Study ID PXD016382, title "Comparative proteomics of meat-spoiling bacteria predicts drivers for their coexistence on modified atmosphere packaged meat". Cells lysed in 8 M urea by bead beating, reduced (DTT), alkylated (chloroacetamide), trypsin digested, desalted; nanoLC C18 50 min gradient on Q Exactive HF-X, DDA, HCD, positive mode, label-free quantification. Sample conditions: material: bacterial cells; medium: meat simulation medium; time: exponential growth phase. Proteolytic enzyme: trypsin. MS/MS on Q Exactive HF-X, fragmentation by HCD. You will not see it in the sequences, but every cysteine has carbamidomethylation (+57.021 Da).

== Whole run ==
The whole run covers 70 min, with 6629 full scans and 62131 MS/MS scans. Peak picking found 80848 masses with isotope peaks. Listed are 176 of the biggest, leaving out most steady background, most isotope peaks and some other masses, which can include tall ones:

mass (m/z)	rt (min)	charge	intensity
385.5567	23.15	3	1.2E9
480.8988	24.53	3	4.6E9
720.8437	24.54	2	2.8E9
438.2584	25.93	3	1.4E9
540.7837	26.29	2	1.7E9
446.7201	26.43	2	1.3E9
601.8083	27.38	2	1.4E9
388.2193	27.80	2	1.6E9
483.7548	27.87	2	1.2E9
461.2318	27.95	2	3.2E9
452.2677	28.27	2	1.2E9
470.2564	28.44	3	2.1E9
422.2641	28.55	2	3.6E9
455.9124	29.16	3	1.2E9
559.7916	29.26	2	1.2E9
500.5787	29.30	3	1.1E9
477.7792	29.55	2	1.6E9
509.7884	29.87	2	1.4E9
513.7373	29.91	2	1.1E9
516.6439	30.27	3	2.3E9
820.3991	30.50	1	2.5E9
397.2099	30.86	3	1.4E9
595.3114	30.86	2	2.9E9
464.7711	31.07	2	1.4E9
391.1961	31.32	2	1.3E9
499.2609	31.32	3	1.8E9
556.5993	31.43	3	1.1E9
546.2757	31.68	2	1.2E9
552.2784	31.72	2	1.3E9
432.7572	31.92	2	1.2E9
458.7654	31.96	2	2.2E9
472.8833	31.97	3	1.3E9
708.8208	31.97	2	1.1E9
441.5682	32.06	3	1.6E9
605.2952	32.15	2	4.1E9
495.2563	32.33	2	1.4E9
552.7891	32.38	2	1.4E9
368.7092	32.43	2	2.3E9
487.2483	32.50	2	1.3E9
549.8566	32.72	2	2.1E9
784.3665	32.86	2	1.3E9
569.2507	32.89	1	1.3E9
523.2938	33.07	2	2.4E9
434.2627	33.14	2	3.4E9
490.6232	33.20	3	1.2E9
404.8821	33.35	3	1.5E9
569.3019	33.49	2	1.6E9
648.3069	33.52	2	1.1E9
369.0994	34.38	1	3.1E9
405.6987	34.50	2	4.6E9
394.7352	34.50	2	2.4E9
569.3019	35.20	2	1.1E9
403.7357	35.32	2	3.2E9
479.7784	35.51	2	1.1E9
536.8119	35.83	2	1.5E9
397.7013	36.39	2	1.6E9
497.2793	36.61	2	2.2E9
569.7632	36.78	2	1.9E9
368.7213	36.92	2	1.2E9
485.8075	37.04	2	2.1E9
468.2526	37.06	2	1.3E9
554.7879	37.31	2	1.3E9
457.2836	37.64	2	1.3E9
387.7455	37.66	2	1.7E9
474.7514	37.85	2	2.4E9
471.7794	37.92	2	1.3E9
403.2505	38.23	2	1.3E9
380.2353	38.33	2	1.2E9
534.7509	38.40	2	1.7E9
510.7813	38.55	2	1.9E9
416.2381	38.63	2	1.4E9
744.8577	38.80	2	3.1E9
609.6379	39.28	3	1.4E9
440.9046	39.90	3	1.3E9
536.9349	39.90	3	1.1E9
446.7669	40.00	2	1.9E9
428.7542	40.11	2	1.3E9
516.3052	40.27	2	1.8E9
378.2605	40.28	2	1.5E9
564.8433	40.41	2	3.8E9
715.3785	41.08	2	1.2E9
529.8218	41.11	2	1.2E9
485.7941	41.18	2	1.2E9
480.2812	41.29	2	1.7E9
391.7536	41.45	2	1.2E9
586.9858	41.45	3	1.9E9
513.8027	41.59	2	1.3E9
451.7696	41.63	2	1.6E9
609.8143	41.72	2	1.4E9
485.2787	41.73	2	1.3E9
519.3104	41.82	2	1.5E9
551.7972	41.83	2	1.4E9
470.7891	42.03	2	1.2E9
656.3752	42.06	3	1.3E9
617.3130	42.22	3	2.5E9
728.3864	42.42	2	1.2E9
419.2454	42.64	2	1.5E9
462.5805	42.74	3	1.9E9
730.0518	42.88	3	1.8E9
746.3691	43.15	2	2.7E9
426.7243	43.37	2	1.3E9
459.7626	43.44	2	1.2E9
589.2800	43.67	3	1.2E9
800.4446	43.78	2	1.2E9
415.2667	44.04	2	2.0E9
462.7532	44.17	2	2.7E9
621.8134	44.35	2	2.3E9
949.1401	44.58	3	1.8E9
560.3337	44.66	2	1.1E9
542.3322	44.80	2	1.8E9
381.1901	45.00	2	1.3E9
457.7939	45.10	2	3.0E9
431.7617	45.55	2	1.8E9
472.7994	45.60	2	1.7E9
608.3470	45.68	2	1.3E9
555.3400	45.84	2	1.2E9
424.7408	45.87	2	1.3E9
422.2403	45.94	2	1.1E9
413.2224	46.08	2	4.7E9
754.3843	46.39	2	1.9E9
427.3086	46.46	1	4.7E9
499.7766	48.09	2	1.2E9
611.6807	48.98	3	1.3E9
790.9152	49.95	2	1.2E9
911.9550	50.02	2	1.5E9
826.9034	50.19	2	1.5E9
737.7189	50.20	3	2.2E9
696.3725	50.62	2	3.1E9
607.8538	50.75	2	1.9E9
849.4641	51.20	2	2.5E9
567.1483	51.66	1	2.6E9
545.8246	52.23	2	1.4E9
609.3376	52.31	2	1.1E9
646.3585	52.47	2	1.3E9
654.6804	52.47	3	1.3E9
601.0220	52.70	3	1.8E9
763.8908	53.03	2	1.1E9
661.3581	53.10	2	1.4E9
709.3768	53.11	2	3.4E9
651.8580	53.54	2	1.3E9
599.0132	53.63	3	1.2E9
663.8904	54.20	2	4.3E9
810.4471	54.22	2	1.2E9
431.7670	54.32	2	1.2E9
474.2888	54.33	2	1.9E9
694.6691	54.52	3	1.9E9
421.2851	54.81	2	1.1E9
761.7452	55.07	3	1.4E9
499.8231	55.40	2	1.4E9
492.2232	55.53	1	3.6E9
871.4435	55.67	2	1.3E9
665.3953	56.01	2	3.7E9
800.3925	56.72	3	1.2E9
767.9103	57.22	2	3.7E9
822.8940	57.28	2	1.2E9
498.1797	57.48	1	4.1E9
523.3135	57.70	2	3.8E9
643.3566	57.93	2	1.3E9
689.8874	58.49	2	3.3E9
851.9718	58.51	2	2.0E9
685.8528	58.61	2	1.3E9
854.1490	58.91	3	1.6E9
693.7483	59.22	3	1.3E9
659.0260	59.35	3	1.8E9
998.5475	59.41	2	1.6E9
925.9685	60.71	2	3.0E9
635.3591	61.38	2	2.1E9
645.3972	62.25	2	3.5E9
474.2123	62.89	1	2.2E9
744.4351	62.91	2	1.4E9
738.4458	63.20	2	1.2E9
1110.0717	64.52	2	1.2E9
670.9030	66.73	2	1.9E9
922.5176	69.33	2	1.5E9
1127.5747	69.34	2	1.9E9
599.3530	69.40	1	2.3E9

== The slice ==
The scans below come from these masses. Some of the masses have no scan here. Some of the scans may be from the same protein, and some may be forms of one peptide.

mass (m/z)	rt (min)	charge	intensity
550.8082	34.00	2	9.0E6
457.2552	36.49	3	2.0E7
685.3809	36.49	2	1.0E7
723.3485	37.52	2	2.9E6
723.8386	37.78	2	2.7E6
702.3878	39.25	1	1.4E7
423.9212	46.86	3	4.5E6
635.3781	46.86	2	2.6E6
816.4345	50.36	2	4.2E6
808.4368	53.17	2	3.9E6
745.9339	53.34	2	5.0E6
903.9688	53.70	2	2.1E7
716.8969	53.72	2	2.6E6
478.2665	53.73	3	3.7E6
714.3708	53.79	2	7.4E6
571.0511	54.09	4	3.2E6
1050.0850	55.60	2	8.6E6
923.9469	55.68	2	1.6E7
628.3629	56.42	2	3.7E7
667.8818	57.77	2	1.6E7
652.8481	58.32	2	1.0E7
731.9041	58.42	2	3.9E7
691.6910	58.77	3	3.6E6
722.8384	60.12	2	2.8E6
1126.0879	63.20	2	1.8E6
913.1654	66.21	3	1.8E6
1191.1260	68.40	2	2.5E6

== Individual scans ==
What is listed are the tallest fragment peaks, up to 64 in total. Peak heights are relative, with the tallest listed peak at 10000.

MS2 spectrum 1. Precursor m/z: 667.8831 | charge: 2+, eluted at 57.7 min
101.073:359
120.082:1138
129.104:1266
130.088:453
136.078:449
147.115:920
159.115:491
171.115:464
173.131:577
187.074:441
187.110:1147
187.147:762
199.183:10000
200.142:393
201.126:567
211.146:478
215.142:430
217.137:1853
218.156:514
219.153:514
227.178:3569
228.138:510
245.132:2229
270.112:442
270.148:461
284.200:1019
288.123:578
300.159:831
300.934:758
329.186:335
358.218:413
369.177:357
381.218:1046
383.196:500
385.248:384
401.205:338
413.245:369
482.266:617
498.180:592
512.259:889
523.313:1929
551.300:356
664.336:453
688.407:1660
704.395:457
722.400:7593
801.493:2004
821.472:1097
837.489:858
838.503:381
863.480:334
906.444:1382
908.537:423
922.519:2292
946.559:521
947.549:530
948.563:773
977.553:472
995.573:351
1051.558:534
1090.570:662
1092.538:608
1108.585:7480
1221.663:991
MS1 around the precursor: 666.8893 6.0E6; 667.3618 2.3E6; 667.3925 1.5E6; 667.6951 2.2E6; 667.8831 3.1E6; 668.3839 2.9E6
Annotated peaks: 199.183 a2; 722.400 y6; 1108.585 y10; 227.178 b2; 922.519 y8; 129.104 y1-18; 120.082 immonium F; 821.472 y7; 381.218 y3; 284.200 b3; 1221.663 y11; 147.115 y1; 512.259 y4; 300.159 internal LGE; 1090.570 y10-18; 288.123 internal GET; 173.131 internal TV-28; 201.126 internal TV; 1051.558 y9; 211.146 internal PL; 171.115 internal LG; 704.395 y6-18; 130.088 y1-17; 270.112 internal GET-18; 187.074 internal GE; 385.248 a4; 413.245 b4; 401.205 internal LGET
Hits: {"ILGETVPLMSFK": "99%"}
Protein: Septum site-determining protein MinD (minD, A0AAW9JUJ1)

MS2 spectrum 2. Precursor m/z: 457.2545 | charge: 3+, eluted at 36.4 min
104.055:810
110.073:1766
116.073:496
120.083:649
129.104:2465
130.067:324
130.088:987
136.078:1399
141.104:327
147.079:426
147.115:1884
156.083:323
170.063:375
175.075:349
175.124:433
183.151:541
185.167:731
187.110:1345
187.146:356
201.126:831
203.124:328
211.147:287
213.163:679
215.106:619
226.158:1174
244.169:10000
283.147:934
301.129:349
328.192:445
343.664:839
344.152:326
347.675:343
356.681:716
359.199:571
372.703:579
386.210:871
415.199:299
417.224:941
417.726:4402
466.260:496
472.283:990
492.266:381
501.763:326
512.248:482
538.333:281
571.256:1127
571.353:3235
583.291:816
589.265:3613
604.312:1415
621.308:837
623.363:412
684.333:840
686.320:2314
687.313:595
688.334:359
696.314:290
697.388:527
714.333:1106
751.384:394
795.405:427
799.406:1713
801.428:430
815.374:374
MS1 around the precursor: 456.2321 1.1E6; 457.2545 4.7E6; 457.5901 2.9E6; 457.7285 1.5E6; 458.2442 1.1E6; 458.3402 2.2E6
Annotated peaks: 244.169 y2; 589.265 b6; 571.353 y5; 129.104 y1-18; 686.320 b7; 147.115 y1; 799.406 b8; 226.158 y2-18; 571.256 b6-18; 472.283 y4; 130.088 y1-17; 343.664 b7(2+); 185.167 internal IV-28; 213.163 internal IV; 359.199 y3; 183.151 internal PI-28; 328.192 internal VLD; 147.079 a2; 175.075 b2; 415.199 internal NKGD; 211.147 internal PI; 538.333 internal PIVLD
Hits: {"SSNKGDPIVLDPK": "99%"}
Protein: Septum site-determining protein MinD (minD, A0AAW9JUJ1)

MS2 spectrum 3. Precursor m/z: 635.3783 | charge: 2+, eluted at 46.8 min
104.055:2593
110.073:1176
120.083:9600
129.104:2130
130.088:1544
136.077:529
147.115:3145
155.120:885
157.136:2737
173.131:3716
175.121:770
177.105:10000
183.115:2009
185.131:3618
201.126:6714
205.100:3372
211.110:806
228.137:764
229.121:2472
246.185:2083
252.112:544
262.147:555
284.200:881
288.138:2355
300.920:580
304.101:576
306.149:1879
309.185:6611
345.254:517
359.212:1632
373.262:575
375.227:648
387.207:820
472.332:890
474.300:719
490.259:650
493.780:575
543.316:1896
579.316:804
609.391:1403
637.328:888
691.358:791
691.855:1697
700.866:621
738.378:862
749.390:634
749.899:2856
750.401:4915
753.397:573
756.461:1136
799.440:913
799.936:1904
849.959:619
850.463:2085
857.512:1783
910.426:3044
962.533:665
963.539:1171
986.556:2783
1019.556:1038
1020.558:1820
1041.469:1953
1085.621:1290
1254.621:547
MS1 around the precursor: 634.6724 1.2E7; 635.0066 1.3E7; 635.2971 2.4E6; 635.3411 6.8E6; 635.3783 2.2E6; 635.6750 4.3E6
Annotated peaks: 120.083 immonium F; 185.131 b2; 986.556 y8; 157.136 a2; 543.316 y9(2+); 857.512 y7; 609.391 y5; 1085.621 y9; 110.073 immonium H; 756.461 y6; 472.332 y4; 284.200 b3; 175.121 y1; 373.262 y3; 493.780 y8(2+)
Hits: {"ALVETFHVVVR": "99%"}
Protein: Phenylalanine--tRNA ligase beta subunit (pheT, A0AAW9K3W0)
Likely also present: GFTVVQNHGPIYDEVVK (3+), giving 147.115 y1; 205.100 b2; 246.185 y2; 306.149 b3; 345.254 y3; 474.300 y4; 962.533 y8; 1019.556 y9

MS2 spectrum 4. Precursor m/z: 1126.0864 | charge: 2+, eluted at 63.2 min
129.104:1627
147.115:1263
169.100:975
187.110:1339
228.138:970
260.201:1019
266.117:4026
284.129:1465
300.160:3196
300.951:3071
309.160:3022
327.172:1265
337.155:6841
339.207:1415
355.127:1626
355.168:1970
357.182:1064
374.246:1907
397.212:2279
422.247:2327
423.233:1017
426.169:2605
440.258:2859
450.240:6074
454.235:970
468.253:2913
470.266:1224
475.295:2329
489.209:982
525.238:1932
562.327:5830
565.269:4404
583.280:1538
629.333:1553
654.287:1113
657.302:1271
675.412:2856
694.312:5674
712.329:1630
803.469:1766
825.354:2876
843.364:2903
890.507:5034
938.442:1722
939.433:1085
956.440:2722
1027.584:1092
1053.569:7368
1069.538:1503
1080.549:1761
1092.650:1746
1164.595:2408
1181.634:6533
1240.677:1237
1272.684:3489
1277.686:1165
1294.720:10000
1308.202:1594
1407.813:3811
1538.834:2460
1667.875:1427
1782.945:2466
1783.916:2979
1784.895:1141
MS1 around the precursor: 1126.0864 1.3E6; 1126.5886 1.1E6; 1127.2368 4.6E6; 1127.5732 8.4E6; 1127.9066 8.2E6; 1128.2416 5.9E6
Annotated peaks: 1294.720 y11; 1053.569 y9; 337.155 b4-18; 1181.634 y10; 450.240 b5-18; 562.327 y5; 694.312 b7-18; 890.507 y8; 565.269 b6-18; 266.117 b3-18; 1407.813 y12; 300.160 internal ALD; 468.253 b5; 843.364 b8; 825.354 b8-18; 440.258 a5; 675.412 y6; 1538.834 y13; 1164.595 y10-17; 475.295 y4; 397.212 internal PALD; 355.168 b4; 374.246 y3; 803.469 y7; 938.442 b9-18; 712.329 b7; 129.104 y1-18; 583.280 b6; 1069.538 b10; 284.129 b3; 1667.875 y14; 339.207 internal GPAL; 657.302 internal PALDEM; 327.172 a4; 147.115 y1; 1277.686 y11-17; 260.201 y2; 489.209 internal LDEM; 169.100 internal PA; 228.138 internal NI
Hits: {"EGPALDEMILQYSQLSTNIK selected as M+1": "99%"}
Protein: Cell division protein DivIB (divIB, A0AAW9KDE2)

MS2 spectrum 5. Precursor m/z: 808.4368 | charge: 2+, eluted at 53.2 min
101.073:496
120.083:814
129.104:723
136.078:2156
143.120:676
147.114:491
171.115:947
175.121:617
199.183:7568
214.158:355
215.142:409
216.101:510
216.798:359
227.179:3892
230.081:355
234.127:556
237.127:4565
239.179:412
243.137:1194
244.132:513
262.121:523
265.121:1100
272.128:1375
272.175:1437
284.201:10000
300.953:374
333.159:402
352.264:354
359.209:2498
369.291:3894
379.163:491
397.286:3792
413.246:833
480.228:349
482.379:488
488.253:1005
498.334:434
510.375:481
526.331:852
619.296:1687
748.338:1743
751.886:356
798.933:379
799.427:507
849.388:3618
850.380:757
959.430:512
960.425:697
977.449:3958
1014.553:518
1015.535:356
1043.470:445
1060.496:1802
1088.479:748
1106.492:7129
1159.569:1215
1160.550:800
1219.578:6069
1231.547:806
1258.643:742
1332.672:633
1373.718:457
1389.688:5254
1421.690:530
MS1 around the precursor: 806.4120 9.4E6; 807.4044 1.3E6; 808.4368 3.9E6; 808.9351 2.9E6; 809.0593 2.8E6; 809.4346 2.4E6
Annotated peaks: 284.201 b3; 199.183 a2; 1106.492 y9; 1219.578 y10; 1389.688 y12; 977.449 y8; 369.291 a4; 227.179 b2; 397.286 b4; 849.388 y7; 359.209 y3; 748.338 y6; 619.296 y5; 272.175 y2; 243.137 internal LE; 488.253 y4; 171.115 internal IG; 413.246 internal GLLE; 1088.479 y9-18; 960.425 y8-17; 143.120 internal IG-28; 1332.672 y11; 175.121 y1; 959.430 y8-18; 799.427 precursor-18(2+); 101.073 immonium Q; 482.379 a5; 510.375 b5; 215.142 internal LE-28; 751.886 y13(2+)
Hits: {"IIGLLEQTEMESPR": "99%"}
Protein: Septum site-determining protein MinD (minD, A0AAW9JUJ1)

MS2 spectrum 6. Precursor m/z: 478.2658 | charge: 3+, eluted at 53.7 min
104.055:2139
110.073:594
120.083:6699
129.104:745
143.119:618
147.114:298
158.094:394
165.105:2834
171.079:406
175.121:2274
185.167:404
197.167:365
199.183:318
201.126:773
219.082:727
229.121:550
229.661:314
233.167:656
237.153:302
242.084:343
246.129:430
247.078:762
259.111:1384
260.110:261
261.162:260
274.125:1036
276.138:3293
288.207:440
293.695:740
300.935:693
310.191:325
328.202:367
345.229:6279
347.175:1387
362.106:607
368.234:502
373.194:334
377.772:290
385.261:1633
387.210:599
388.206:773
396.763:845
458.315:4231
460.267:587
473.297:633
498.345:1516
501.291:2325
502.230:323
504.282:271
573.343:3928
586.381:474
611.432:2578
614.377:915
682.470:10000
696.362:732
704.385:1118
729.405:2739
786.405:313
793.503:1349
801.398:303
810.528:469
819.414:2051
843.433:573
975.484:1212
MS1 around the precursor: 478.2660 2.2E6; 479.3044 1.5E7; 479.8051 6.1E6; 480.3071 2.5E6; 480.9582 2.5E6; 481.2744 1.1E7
Annotated peaks: 345.229 y3; 458.315 y4; 573.343 y5; 729.405 b6; 501.291 b4; 175.121 y1; 104.055 immonium M; 819.414 y7; 975.484 b8; 704.385 y6; 614.377 b5; 388.206 b3; 473.297 a4; 362.106 internal DMD; 387.210 internal CLI; 586.381 a5; 288.207 y2; 158.094 y1-17; 328.202 y3-17; 373.194 internal VCL; 229.661 y4(2+); 801.398 y7-18
Hits: {"KVCLIDMDIGLR": "99%"}
Protein: Septum site-determining protein MinD (minD, A0AAW9JUJ1)

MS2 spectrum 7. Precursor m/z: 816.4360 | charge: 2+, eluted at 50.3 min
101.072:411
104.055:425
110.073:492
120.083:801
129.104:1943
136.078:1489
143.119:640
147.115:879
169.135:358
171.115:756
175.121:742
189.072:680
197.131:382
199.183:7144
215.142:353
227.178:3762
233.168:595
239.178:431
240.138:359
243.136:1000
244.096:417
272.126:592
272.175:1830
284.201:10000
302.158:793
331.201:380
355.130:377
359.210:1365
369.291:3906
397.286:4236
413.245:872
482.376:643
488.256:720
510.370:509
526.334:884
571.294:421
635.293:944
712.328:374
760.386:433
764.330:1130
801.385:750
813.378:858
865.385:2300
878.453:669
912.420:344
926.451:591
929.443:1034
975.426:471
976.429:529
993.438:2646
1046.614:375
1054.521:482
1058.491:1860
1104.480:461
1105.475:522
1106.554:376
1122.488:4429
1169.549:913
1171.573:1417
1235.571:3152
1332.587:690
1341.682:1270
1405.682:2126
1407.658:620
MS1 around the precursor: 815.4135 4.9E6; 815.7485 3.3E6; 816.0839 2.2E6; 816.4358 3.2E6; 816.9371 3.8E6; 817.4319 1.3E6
Compared with scan 5, the neutral mass is about 16.00 Da heavier. Recurring here: that scan's b2, b3, b4, b5, y1, y2, y3 and y4. Shifted by that mass: scan 5's y5 to 635.293, y6 to 764.330, y7 to 865.385, y8 to 993.438, y9 to 1122.488.
Annotated peaks: 284.201 b3; 199.183 a2; 1122.488 y9; 397.286 b4; 369.291 a4; 227.178 b2; 1235.571 y10; 993.438 y8; 865.385 y7; 1405.682 y12; 1058.491 y9-64; 272.175 y2; 1171.573 y10-64; 359.210 y3; 1341.682 y12-64; 764.330 y6; 929.443 y8-64; 243.136 internal LE; 635.293 y5; 413.245 internal GLLE; 171.115 internal IG; 801.385 y7-64; 175.121 y1; 488.256 y4; 482.376 a5; 143.119 internal IG-28; 976.429 y8-18 13C; 1105.475 y9-18 13C; 510.370 b5; 975.426 y8-18; 1104.480 y9-18; 104.055 immonium M; 571.294 y5-64; 101.072 immonium Q; 215.142 internal LE-28
Hits: {"IIGLLEQTEM[+15.9949]ESPR": "90%"}
Protein: Septum site-determining protein MinD (minD, A0AAW9JUJ1)
Likely also present: MGIYDQLTSEYGEK (2+), giving 147.115 y1; 189.072 b2; 302.158 b3; 712.328 y6; 813.378 y7; 1054.521 y9; 1169.549 y10

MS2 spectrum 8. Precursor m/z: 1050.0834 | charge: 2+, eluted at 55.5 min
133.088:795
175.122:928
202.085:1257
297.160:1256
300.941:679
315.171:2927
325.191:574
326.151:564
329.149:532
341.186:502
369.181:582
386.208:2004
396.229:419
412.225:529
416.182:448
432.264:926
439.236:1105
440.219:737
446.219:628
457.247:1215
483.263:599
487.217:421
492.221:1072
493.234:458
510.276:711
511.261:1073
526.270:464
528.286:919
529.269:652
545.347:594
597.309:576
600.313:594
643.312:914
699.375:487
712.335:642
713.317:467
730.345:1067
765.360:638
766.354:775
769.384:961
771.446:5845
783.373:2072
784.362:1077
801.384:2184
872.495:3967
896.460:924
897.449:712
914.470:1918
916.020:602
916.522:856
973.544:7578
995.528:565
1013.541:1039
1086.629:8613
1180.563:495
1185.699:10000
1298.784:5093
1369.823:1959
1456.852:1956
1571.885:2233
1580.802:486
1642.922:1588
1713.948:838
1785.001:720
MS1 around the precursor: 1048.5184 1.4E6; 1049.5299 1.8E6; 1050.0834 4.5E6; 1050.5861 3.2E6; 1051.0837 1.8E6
Annotated peaks: 1185.699 y11; 1086.629 y10; 973.544 y9; 771.446 y7; 1298.784 y12; 872.495 y8; 315.171 b3; 1571.885 y15; 801.384 b9; 783.373 b9-18; 386.208 b4; 1369.823 y13; 1456.852 y14; 914.470 b10; 1642.922 y16; 202.085 b2; 297.160 b3-18; 457.247 b5; 439.236 b5-18; 784.362 b9-17; 511.261 b6-17; 730.345 b8; 1013.541 b11; 175.122 y1; 432.264 y4; 896.460 b10-18; 528.286 b6; 643.312 b7; 1713.948 y17; 440.219 b5-17; 1785.001 y18; 897.449 b10-17; 510.276 b6-18; 712.335 b8-18; 545.347 y5; 369.181 b4-17; 995.528 b11-18; 329.149 internal AAAD; 713.317 b8-17
Hits: {"NSIAAADSAIVITTPEISAVR": "99%"}
Protein: Septum site-determining protein MinD (minD, A0AAW9JUJ1)

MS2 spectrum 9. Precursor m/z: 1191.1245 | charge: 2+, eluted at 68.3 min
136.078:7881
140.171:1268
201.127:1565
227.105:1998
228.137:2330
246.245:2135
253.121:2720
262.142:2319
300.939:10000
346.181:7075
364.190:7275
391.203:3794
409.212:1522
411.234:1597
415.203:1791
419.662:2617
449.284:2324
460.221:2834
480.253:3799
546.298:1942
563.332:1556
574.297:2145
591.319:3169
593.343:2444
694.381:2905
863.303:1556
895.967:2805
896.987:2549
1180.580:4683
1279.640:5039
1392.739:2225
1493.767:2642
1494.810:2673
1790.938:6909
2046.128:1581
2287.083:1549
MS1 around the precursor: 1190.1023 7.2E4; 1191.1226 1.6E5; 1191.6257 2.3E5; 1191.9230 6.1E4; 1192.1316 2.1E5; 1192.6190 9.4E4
Annotated peaks: 136.078 immonium Y; 364.190 b3; 346.181 b3-18; 1790.938 y16; 1279.640 y11; 1180.580 y10; 480.253 y4; 391.203 y3-18; 591.319 b5; 694.381 y6; 895.967 y16(2+); 1493.767 y13; 593.343 y5; 228.137 internal LN; 262.142 y2; 1392.739 y12; 574.297 b5-17; 227.105 internal PE; 201.127 b2; 409.212 y3
Hits: {"LSYLNPEATLVEEEVTLAFDK": "99%"}
Protein: Phenylalanine--tRNA ligase beta subunit (pheT, A0AAW9K3W0)

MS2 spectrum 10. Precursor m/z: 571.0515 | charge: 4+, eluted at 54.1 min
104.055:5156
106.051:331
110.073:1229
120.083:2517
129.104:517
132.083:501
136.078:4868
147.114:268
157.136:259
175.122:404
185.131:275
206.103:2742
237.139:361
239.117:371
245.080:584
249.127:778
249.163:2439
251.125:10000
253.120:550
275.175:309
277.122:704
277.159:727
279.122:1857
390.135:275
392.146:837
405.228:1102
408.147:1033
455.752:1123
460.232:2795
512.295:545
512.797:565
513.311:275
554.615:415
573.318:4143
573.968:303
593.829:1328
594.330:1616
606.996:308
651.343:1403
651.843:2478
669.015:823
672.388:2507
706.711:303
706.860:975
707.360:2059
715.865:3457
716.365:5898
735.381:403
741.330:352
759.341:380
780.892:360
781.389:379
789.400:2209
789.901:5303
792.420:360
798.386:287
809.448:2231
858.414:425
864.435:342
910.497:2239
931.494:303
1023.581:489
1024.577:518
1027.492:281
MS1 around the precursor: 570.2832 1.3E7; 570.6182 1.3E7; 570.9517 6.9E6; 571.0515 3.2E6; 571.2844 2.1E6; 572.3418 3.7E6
Annotated peaks: 136.078 immonium Y; 120.083 immonium F; 249.163 a2; 110.073 immonium H; 669.015 y18(3+); 277.159 b2; 129.104 y1-18; 735.381 y13(2+); 275.175 y3; 606.996 y16(3+); 573.968 y15(3+); 931.494 y9; 706.711 y19(3+); 147.114 y1
Hits: {"YLADVHLFDIYNGDKIEAGK": "90%"}
Protein: Phenylalanine--tRNA ligase beta subunit (pheT, A0AAW9K3W0)
Likely also present: MFEDYLTHVIGNNR (3+), giving 175.122 y1; 279.122 b2; 460.232 y4; 573.318 y5; 672.388 y6; 809.448 y7; 910.497 y8; 1023.581 y9

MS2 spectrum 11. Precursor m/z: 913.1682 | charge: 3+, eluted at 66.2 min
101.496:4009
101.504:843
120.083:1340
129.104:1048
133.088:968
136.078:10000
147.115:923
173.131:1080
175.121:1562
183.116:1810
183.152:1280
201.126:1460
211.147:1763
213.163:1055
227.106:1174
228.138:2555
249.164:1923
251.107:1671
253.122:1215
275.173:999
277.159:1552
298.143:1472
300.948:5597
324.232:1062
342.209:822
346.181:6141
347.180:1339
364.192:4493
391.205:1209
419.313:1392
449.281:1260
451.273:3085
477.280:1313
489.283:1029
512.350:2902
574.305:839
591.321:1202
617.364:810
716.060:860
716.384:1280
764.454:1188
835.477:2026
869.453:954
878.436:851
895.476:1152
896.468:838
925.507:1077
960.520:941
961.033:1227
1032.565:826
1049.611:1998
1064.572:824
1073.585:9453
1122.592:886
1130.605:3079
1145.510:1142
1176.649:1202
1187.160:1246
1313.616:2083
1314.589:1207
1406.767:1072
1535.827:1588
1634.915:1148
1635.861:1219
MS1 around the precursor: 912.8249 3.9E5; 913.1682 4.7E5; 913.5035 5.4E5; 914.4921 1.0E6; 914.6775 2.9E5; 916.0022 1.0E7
Annotated peaks: 136.078 immonium Y; 1073.585 y19(2+); 346.181 b3-18; 364.192 b3; 1130.605 y20(2+); 228.138 internal LN; 835.477 y7; 1049.611 y9; 249.164 internal YL-28; 183.116 b2-18; 251.107 internal SY; 1535.827 y13; 277.159 internal YL; 298.143 internal PEA; 201.126 b2; 120.083 immonium F; 477.280 b4; 449.281 a4; 1187.160 y21(2+); 391.205 internal YLN; 591.321 b5; 227.106 internal PE; 173.131 a2; 1406.767 y12; 213.163 internal LV; 129.104 y1-18; 275.173 y2; 960.520 y17(2+); 147.115 y1; 1064.572 y19-18(2+); 342.209 internal LVE; 617.364 y5
Hits: {"LSYLNPEATLVEEEVTLAFDKVQK selected as M+1": "90%"}
Protein: Phenylalanine--tRNA ligase beta subunit (pheT, A0AAW9K3W0)

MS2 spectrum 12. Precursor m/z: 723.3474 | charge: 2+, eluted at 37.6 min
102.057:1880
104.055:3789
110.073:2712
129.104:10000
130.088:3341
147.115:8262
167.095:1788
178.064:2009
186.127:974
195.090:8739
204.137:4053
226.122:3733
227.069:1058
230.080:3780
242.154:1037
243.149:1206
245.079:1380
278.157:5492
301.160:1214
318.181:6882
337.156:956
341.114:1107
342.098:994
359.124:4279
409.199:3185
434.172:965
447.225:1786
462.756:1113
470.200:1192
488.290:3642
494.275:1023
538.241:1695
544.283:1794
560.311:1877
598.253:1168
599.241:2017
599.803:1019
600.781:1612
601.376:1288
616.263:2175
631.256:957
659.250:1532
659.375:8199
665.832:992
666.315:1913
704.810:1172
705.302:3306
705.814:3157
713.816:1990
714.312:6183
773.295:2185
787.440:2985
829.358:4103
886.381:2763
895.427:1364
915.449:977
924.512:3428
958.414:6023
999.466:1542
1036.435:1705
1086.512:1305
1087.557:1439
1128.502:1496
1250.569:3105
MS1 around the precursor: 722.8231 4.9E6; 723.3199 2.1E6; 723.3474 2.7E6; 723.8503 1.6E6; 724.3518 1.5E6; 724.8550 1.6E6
Annotated peaks: 129.104 y1-18; 147.115 y1; 318.181 y3; 359.124 b3; 204.137 y2; 230.080 b2; 130.088 y1-17; 787.440 y7; 886.381 b7; 110.073 immonium H; 773.295 b6; 102.057 immonium E; 560.311 y5; 544.283 y9(2+); 447.225 y4; 999.466 b8; 659.250 b5; 1128.502 b9; 462.756 y8(2+); 341.114 b3-18; 599.803 y10-18(2+); 342.098 b3-17; 665.832 y11(2+); 186.127 y2-18; 631.256 a5
Hits: {"DNEYHNILENGK": "99%"}
Protein: Cell division protein DivIB (divIB, A0AAW9KDE2)

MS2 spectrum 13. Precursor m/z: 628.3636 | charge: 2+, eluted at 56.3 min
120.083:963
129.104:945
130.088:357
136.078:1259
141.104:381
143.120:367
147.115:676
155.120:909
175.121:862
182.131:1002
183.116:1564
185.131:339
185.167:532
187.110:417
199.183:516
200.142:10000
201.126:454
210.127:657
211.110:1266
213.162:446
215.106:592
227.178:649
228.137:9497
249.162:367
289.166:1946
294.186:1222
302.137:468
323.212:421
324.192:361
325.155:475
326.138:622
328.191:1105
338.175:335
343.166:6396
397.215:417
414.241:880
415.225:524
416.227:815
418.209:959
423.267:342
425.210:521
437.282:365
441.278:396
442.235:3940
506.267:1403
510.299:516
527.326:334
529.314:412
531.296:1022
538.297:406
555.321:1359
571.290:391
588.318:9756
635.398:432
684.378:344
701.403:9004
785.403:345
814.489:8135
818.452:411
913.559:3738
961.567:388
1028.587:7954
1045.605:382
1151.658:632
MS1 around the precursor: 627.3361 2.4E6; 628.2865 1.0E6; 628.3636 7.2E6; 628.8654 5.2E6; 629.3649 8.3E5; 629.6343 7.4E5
Annotated peaks: 200.142 a2; 588.318 y5; 228.137 b2; 701.403 y6; 814.489 y7; 1028.587 y9; 343.166 b3; 442.235 b4; 913.559 y8; 289.166 y2; 555.321 b5; 211.110 b2-17; 328.191 internal LDV; 531.296 y4; 418.209 y3; 414.241 a4; 175.121 y1; 210.127 b2-18; 227.178 internal IL; 326.138 b3-17; 215.106 internal DV; 185.167 internal VI-28; 425.210 b4-17; 199.183 internal IL-28; 325.155 b3-18; 213.162 internal VI; 187.110 internal DV-28; 538.297 b5-17; 441.278 internal LDVI; 571.290 y5-17; 684.378 y6-17; 527.326 a5
Hits: {"NLDVILGLENR": "99%"}
Protein: Septum site-determining protein MinD (minD, A0AAW9JUJ1)

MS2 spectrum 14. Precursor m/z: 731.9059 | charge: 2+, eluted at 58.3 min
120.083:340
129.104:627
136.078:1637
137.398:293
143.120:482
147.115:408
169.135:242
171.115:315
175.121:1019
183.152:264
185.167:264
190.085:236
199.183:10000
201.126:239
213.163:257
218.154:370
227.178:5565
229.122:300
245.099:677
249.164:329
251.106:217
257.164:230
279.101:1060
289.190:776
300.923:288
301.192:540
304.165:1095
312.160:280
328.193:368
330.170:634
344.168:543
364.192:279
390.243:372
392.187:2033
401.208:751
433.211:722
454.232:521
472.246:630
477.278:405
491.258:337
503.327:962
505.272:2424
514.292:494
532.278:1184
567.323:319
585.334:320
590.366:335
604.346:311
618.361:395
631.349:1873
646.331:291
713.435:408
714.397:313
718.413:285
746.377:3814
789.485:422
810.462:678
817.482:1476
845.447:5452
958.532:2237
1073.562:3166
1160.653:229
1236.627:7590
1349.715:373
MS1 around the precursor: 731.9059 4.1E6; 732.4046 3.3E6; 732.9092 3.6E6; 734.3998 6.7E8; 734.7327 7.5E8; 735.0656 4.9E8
Annotated peaks: 199.183 a2; 1236.627 y10; 227.178 b2; 845.447 y7; 746.377 y6; 1073.562 y9; 505.272 b4; 958.532 y8; 392.187 internal IYD; 631.349 y5; 136.078 immonium Y; 532.278 y4; 304.165 y2; 279.101 internal YD; 175.121 y1; 433.211 y3; 477.278 a4; 618.361 b5; 1349.715 y11; 390.243 b3; 328.193 internal DIV; 491.258 internal YDIV; 590.366 a5; 229.122 internal DI; 185.167 internal IV-28; 213.163 internal IV; 201.126 internal DI-28; 251.106 internal YD-28
Hits: {"IIYDIVDVVEER": "99%"}
Protein: Septum site-determining protein MinD (minD, A0AAW9JUJ1)

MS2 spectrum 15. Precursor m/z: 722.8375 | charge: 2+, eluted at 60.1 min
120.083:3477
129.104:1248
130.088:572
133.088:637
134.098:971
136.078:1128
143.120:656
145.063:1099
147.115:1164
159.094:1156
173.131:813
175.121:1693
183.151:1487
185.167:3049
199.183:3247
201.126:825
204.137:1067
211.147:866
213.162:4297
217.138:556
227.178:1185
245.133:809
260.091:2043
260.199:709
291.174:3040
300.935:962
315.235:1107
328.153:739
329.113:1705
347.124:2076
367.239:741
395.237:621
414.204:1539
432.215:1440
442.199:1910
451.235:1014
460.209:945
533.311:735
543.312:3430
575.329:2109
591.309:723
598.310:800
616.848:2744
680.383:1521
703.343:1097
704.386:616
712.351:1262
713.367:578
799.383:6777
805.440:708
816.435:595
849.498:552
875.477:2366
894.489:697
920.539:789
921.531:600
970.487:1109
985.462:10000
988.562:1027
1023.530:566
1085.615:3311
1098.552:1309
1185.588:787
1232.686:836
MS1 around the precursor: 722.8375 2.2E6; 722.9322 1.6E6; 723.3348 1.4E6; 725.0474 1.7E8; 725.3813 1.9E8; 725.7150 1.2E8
Annotated peaks: 985.462 y7; 799.383 y6; 120.083 immonium F; 347.124 b4; 260.091 b3; 442.199 b5-18; 329.113 b4-18; 175.121 y1; 432.215 a5; 1098.552 y8; 712.351 y5; 159.094 immonium W; 145.063 b2; 451.235 y3; 460.209 b5; 598.310 y4; 1185.588 y9
Hits: {"SGDSLWSNFFER": "99%"}
Protein: Cell division protein DivIB (divIB, A0AAW9KDE2)

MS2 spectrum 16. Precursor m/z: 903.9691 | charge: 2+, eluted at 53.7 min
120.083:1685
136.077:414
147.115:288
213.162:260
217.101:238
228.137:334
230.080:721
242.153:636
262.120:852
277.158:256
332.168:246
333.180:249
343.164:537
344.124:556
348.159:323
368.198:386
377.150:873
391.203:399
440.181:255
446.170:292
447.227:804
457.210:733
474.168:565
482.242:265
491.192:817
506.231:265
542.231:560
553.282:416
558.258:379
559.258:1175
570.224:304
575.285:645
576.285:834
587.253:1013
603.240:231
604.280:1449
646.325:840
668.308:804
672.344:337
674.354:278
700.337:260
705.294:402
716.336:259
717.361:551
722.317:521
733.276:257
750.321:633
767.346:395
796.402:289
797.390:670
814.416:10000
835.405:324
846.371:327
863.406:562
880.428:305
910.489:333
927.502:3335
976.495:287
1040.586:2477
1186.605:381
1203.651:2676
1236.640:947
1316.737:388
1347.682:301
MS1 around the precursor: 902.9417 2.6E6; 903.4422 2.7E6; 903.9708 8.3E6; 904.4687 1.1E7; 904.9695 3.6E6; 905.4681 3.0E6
Annotated peaks: 814.416 y8; 927.502 y9; 1203.651 y11; 1040.586 y10; 120.083 immonium F; 604.280 b5; 587.253 b5-17; 377.150 b3; 262.120 b2; 646.325 y6; 576.285 a5; 491.192 b4; 447.227 y4; 457.210 internal NDNL; 230.080 internal ND; 797.390 y8-17; 575.285 y5; 750.321 b6-17; 474.168 b4-17; 863.406 b7-17; 344.124 internal NDN; 717.361 y7; 343.164 internal DNL; 553.282 internal PAAQNA; 136.077 immonium Y; 391.203 internal NLY; 767.346 b6; 1316.737 y12; 368.198 internal PAAQ; 558.258 y5-17; 228.137 internal NL; 880.428 b7; 796.402 y8-18; 147.115 y1; 976.495 b8-17; 482.242 internal PAAQN; 506.231 internal DNLY; 700.337 y7-17; 277.158 internal LY; 333.180 y3
Hits: {"FNDNLYLLPAAQNADK": "99%"}
Protein: Septum site-determining protein MinD (minD, A0AAW9JUJ1)

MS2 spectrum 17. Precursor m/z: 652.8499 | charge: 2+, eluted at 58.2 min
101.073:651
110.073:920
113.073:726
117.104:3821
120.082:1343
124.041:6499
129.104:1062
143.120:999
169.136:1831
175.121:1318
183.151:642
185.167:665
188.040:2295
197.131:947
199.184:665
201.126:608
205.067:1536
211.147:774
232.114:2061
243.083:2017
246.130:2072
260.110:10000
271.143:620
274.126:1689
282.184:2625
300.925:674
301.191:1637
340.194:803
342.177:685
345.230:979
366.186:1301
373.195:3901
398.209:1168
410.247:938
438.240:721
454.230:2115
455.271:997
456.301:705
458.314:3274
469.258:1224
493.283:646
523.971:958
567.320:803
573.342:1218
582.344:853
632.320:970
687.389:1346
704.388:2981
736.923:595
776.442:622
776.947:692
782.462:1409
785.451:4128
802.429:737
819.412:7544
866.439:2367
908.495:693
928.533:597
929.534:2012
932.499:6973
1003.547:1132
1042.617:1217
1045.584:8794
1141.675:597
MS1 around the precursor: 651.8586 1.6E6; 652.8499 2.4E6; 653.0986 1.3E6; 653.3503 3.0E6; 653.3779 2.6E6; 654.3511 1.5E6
Relative to scan 6, this peptide measures about 128.09 Da lighter. The peaks in common include that scan's y1, y3, y4, y5, y6 and y7. Moved by the same mass: scan 6's b3 to 260.110 (b2 here), b4 to 373.195 (b3 here).
Annotated peaks: 260.110 b2; 1045.584 y9; 819.412 y7; 932.499 y8; 373.195 b3; 458.314 y4; 704.388 y6; 246.130 internal CL-28; 232.114 a2; 274.126 internal CL; 175.121 y1; 573.342 y5; 345.230 y3
Hits: {"VCLIDMDIGLR": "99%"}
Protein: Septum site-determining protein MinD (minD, A0AAW9JUJ1)

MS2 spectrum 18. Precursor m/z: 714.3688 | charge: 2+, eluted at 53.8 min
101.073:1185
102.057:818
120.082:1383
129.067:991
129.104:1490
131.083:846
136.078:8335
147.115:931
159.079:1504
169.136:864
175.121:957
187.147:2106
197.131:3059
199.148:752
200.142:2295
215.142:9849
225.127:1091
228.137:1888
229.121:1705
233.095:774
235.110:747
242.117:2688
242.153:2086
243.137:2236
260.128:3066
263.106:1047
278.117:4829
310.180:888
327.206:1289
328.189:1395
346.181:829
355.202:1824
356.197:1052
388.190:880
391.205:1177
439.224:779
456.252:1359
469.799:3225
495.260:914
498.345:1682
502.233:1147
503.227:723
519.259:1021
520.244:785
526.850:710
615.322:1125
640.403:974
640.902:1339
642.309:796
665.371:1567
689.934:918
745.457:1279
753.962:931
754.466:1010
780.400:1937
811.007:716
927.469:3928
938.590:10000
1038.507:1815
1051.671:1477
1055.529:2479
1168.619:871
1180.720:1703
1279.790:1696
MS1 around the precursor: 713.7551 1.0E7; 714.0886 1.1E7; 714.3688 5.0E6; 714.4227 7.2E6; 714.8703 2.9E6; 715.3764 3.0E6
Annotated peaks: 927.469 y8; 260.128 b3; 242.117 b3-18; 1055.529 y9; 780.400 y7; 355.202 b4-18; 1038.507 y9-17; 665.371 y6; 159.079 b2; 129.104 y1-18; 120.082 immonium F; 101.073 immonium Q; 519.259 y9-18(2+); 147.115 y1; 495.260 y4; 1168.619 y10; 131.083 a2
Hits: {"SATLQFDGLNSFK": "99%"}
Protein: Cell division protein DivIB (divIB, A0AAW9KDE2)
Likely also present: EIYNIQVVEIPTNKPIIR (3+), giving 175.121 y1; 243.137 b2; 498.345 y4; 520.244 b4; 938.590 y8; 1051.671 y9; 1180.720 y10; 1279.790 y11

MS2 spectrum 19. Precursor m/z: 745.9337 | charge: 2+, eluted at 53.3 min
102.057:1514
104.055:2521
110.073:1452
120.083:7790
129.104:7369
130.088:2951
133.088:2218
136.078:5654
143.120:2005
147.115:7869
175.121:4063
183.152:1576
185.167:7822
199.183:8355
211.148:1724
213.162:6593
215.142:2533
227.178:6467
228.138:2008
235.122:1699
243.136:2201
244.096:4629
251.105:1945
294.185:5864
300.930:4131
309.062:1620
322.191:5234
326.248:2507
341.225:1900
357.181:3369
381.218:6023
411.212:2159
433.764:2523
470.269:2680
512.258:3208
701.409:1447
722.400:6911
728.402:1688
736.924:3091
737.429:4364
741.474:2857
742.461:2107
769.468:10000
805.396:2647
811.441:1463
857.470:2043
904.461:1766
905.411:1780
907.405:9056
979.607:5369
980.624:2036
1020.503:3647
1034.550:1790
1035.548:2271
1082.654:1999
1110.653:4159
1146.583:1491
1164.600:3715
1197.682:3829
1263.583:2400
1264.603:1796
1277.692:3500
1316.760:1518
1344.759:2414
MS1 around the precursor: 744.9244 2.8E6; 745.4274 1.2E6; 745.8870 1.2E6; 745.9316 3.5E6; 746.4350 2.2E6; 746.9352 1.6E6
Relative to scan 1, this peptide measures about 156.10 Da heavier. Shared peaks include scan 1's y1, y3, y4 and y6.
Annotated peaks: 769.468 b7; 147.115 y1; 120.083 immonium F; 129.104 y1-18; 722.400 y6; 381.218 y3; 294.185 y2; 979.607 b9; 737.429 precursor-18(2+) 13C; 1110.653 b10; 1197.682 b11; 512.258 y4; 736.924 precursor-18(2+); 130.088 y1-17; 741.474 a7; 433.764 b8(2+); 104.055 immonium M; 1344.759 b12; 1082.654 a10; 1316.760 a12; 102.057 immonium E
Hits: {"RILGETVPLMSFK": "99%"}
Protein: Septum site-determining protein MinD (minD, A0AAW9JUJ1)

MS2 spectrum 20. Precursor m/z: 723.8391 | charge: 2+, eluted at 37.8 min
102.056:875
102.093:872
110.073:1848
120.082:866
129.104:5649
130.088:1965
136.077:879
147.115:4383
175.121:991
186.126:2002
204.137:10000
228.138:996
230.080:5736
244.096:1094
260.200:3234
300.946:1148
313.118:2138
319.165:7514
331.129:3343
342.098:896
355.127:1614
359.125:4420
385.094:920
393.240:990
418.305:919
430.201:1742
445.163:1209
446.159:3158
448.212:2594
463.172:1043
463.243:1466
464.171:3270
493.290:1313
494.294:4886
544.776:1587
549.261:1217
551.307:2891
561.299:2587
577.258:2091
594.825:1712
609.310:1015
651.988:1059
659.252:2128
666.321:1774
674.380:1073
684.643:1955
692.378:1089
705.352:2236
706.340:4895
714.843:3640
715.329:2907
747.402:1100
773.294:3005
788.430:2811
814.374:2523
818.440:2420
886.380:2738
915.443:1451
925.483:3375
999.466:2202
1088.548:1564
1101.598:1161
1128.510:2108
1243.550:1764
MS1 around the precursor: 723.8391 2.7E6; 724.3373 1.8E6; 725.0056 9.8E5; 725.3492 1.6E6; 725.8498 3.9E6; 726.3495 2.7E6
Compared with scan 12, the neutral mass is about 0.98 Da heavier. Recurring here: scan 12's b3, b5, b6, b7, b8, b9, y1 and y2. Moved by the same mass, divided by the ion's charge: scan 12's y3 to 319.165, y4 to 448.212, y5 to 561.299, y7 to 788.430, y8(2+) to 463.243.
Annotated peaks: 204.137 y2; 319.165 y3; 230.080 b2; 129.104 y1-18; 359.125 b3; 147.115 y1; 925.483 y8; 331.129 a3; 773.294 b6; 715.329 precursor-17(2+); 788.430 y7; 886.380 b7; 448.212 y4; 561.299 y5; 999.466 b8; 659.252 b5; 1128.510 b9; 186.126 y2-18; 130.088 y1-17; 110.073 immonium H; 666.321 y11(2+); 1243.550 b10; 430.201 y4-18; 544.776 y9(2+); 1088.548 y9; 463.243 y8(2+); 244.096 internal NE; 674.380 y6; 609.310 y10(2+); 228.138 internal NI; 342.098 b3-17; 136.077 immonium Y; 102.056 immonium E
Hits: {"DNEYHNILEN[+0.9840]GK": "99%"}
Protein: Cell division protein DivIB (divIB, A0AAW9KDE2)

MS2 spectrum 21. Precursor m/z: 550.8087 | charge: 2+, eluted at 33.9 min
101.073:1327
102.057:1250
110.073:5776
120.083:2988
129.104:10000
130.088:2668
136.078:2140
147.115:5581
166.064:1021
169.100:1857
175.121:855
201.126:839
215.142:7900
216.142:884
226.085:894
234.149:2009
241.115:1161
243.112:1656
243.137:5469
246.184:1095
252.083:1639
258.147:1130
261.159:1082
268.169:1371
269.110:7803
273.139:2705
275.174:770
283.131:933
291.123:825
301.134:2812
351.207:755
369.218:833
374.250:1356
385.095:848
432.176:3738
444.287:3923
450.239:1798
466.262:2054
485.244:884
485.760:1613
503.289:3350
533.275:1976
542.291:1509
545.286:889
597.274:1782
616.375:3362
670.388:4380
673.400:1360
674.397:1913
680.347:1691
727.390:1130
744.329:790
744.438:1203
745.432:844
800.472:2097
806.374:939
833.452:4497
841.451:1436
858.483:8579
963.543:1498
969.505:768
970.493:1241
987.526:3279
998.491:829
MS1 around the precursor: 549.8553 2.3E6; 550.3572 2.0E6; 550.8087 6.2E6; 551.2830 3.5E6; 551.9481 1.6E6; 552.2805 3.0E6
Annotated peaks: 129.104 y1-18; 858.483 y7; 215.142 a2; 147.115 y1; 243.137 b2; 616.375 y5; 503.289 y4; 987.526 y8; 130.088 y1-17; 542.291 precursor-17(2+); 841.451 y7-17; 101.073 immonium Q; 102.057 immonium E; 970.493 y8-17; 744.438 y6; 246.184 y2; 485.244 b4; 969.505 y8-18
Hits: {"IENQLEQVK": "99%"}
Protein: Cell division protein DivIB (divIB, A0AAW9KDE2)

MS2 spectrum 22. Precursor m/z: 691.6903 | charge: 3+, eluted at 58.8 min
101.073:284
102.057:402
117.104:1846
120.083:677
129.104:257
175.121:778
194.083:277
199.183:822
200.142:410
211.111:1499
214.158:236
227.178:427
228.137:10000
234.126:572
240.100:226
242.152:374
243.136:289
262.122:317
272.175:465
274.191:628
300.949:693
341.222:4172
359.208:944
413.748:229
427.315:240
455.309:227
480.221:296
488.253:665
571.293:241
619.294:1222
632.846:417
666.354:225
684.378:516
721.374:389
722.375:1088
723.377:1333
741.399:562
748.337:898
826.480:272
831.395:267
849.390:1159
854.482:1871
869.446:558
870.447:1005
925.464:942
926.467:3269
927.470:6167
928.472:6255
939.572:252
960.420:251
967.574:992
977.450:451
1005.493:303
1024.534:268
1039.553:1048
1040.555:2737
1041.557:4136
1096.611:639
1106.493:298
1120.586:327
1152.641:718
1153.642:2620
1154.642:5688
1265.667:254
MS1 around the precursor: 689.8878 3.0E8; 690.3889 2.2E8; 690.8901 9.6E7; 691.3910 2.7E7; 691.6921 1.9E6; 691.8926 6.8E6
Against scan 5, this peptide measures about 457.19 Da heavier. The peaks in common include scan 5's y2, y3, y4, y5, y6, y7, y8 and y9. Moved by the same mass: that scan's b2 to 684.378 (b6 here), b3 to 741.399 (b7 here), b4 to 854.482 (b8 here), b5 to 967.574 (b9 here).
Annotated peaks: 854.482 b8; 619.294 y5; 849.390 y7; 967.574 b9; 359.208 y3; 748.337 y6; 175.121 y1; 488.253 y4; 1096.611 b10; 741.399 b7; 684.378 b6; 272.175 y2; 977.450 y8; 102.057 immonium E; 1106.493 y9; 480.221 y8-18(2+); 101.073 immonium Q; 939.572 a9; 960.420 y8-17; 571.293 b5
Hits: {"DADRIIGLLEQTEMESPR": "99%"}
Protein: Septum site-determining protein MinD (minD, A0AAW9JUJ1)

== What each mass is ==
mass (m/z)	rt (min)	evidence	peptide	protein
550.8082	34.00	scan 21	IENQLEQVK	divIB
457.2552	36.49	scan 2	SSNKGDPIVLDPK	minD
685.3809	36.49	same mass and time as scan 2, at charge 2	SSNKGDPIVLDPK	minD
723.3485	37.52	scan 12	DNEYHNILENGK	divIB
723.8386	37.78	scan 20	DNEYHNILEN[+0.9840]GK	divIB
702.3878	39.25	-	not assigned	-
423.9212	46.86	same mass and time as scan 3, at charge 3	ALVETFHVVVR	pheT
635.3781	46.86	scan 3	ALVETFHVVVR	pheT
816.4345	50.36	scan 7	IIGLLEQTEM[+15.9949]ESPR	minD
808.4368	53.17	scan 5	IIGLLEQTEMESPR	minD
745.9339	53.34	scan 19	RILGETVPLMSFK	minD
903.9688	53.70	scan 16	FNDNLYLLPAAQNADK	minD
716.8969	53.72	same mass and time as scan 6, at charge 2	KVCLIDMDIGLR	minD
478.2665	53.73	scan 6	KVCLIDMDIGLR	minD
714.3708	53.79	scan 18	SATLQFDGLNSFK	divIB
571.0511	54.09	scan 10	YLADVHLFDIYNGDKIEAGK	pheT
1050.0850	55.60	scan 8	NSIAAADSAIVITTPEISAVR	minD
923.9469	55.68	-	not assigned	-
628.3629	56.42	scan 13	NLDVILGLENR	minD
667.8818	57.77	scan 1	ILGETVPLMSFK	minD
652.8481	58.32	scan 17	VCLIDMDIGLR	minD
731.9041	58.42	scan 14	IIYDIVDVVEER	minD
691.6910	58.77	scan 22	DADRIIGLLEQTEMESPR	minD
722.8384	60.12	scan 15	SGDSLWSNFFER	divIB
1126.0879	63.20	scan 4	EGPALDEMILQYSQLSTNIK selected as M+1	divIB
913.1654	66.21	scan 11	LSYLNPEATLVEEEVTLAFDKVQK selected as M+1	pheT
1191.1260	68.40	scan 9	LSYLNPEATLVEEEVTLAFDK	pheT

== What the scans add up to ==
- Scans 1, 2, 5, 6, 7, 8, 13, 14, 16, 17, 19 and 22: 11 peptides of Septum site-determining protein MinD (minD, A0AAW9JUJ1). These scans cover residues 33-67, 80-95, 131-169, 212-224 and 237-249 of its 262 residues.
- Scans 3, 9, 10 and 11: 4 peptides of Phenylalanine--tRNA ligase beta subunit (pheT, A0AAW9K3W0). These scans cover residues 745-764 and 771-805 of its 805 residues.
- Scans 4, 12, 15, 18, 20 and 21: 5 peptides of Cell division protein DivIB (divIB, A0AAW9KDE2). These scans cover residues 125-136, 143-164, 179-190 and 211-230 of its 302 residues.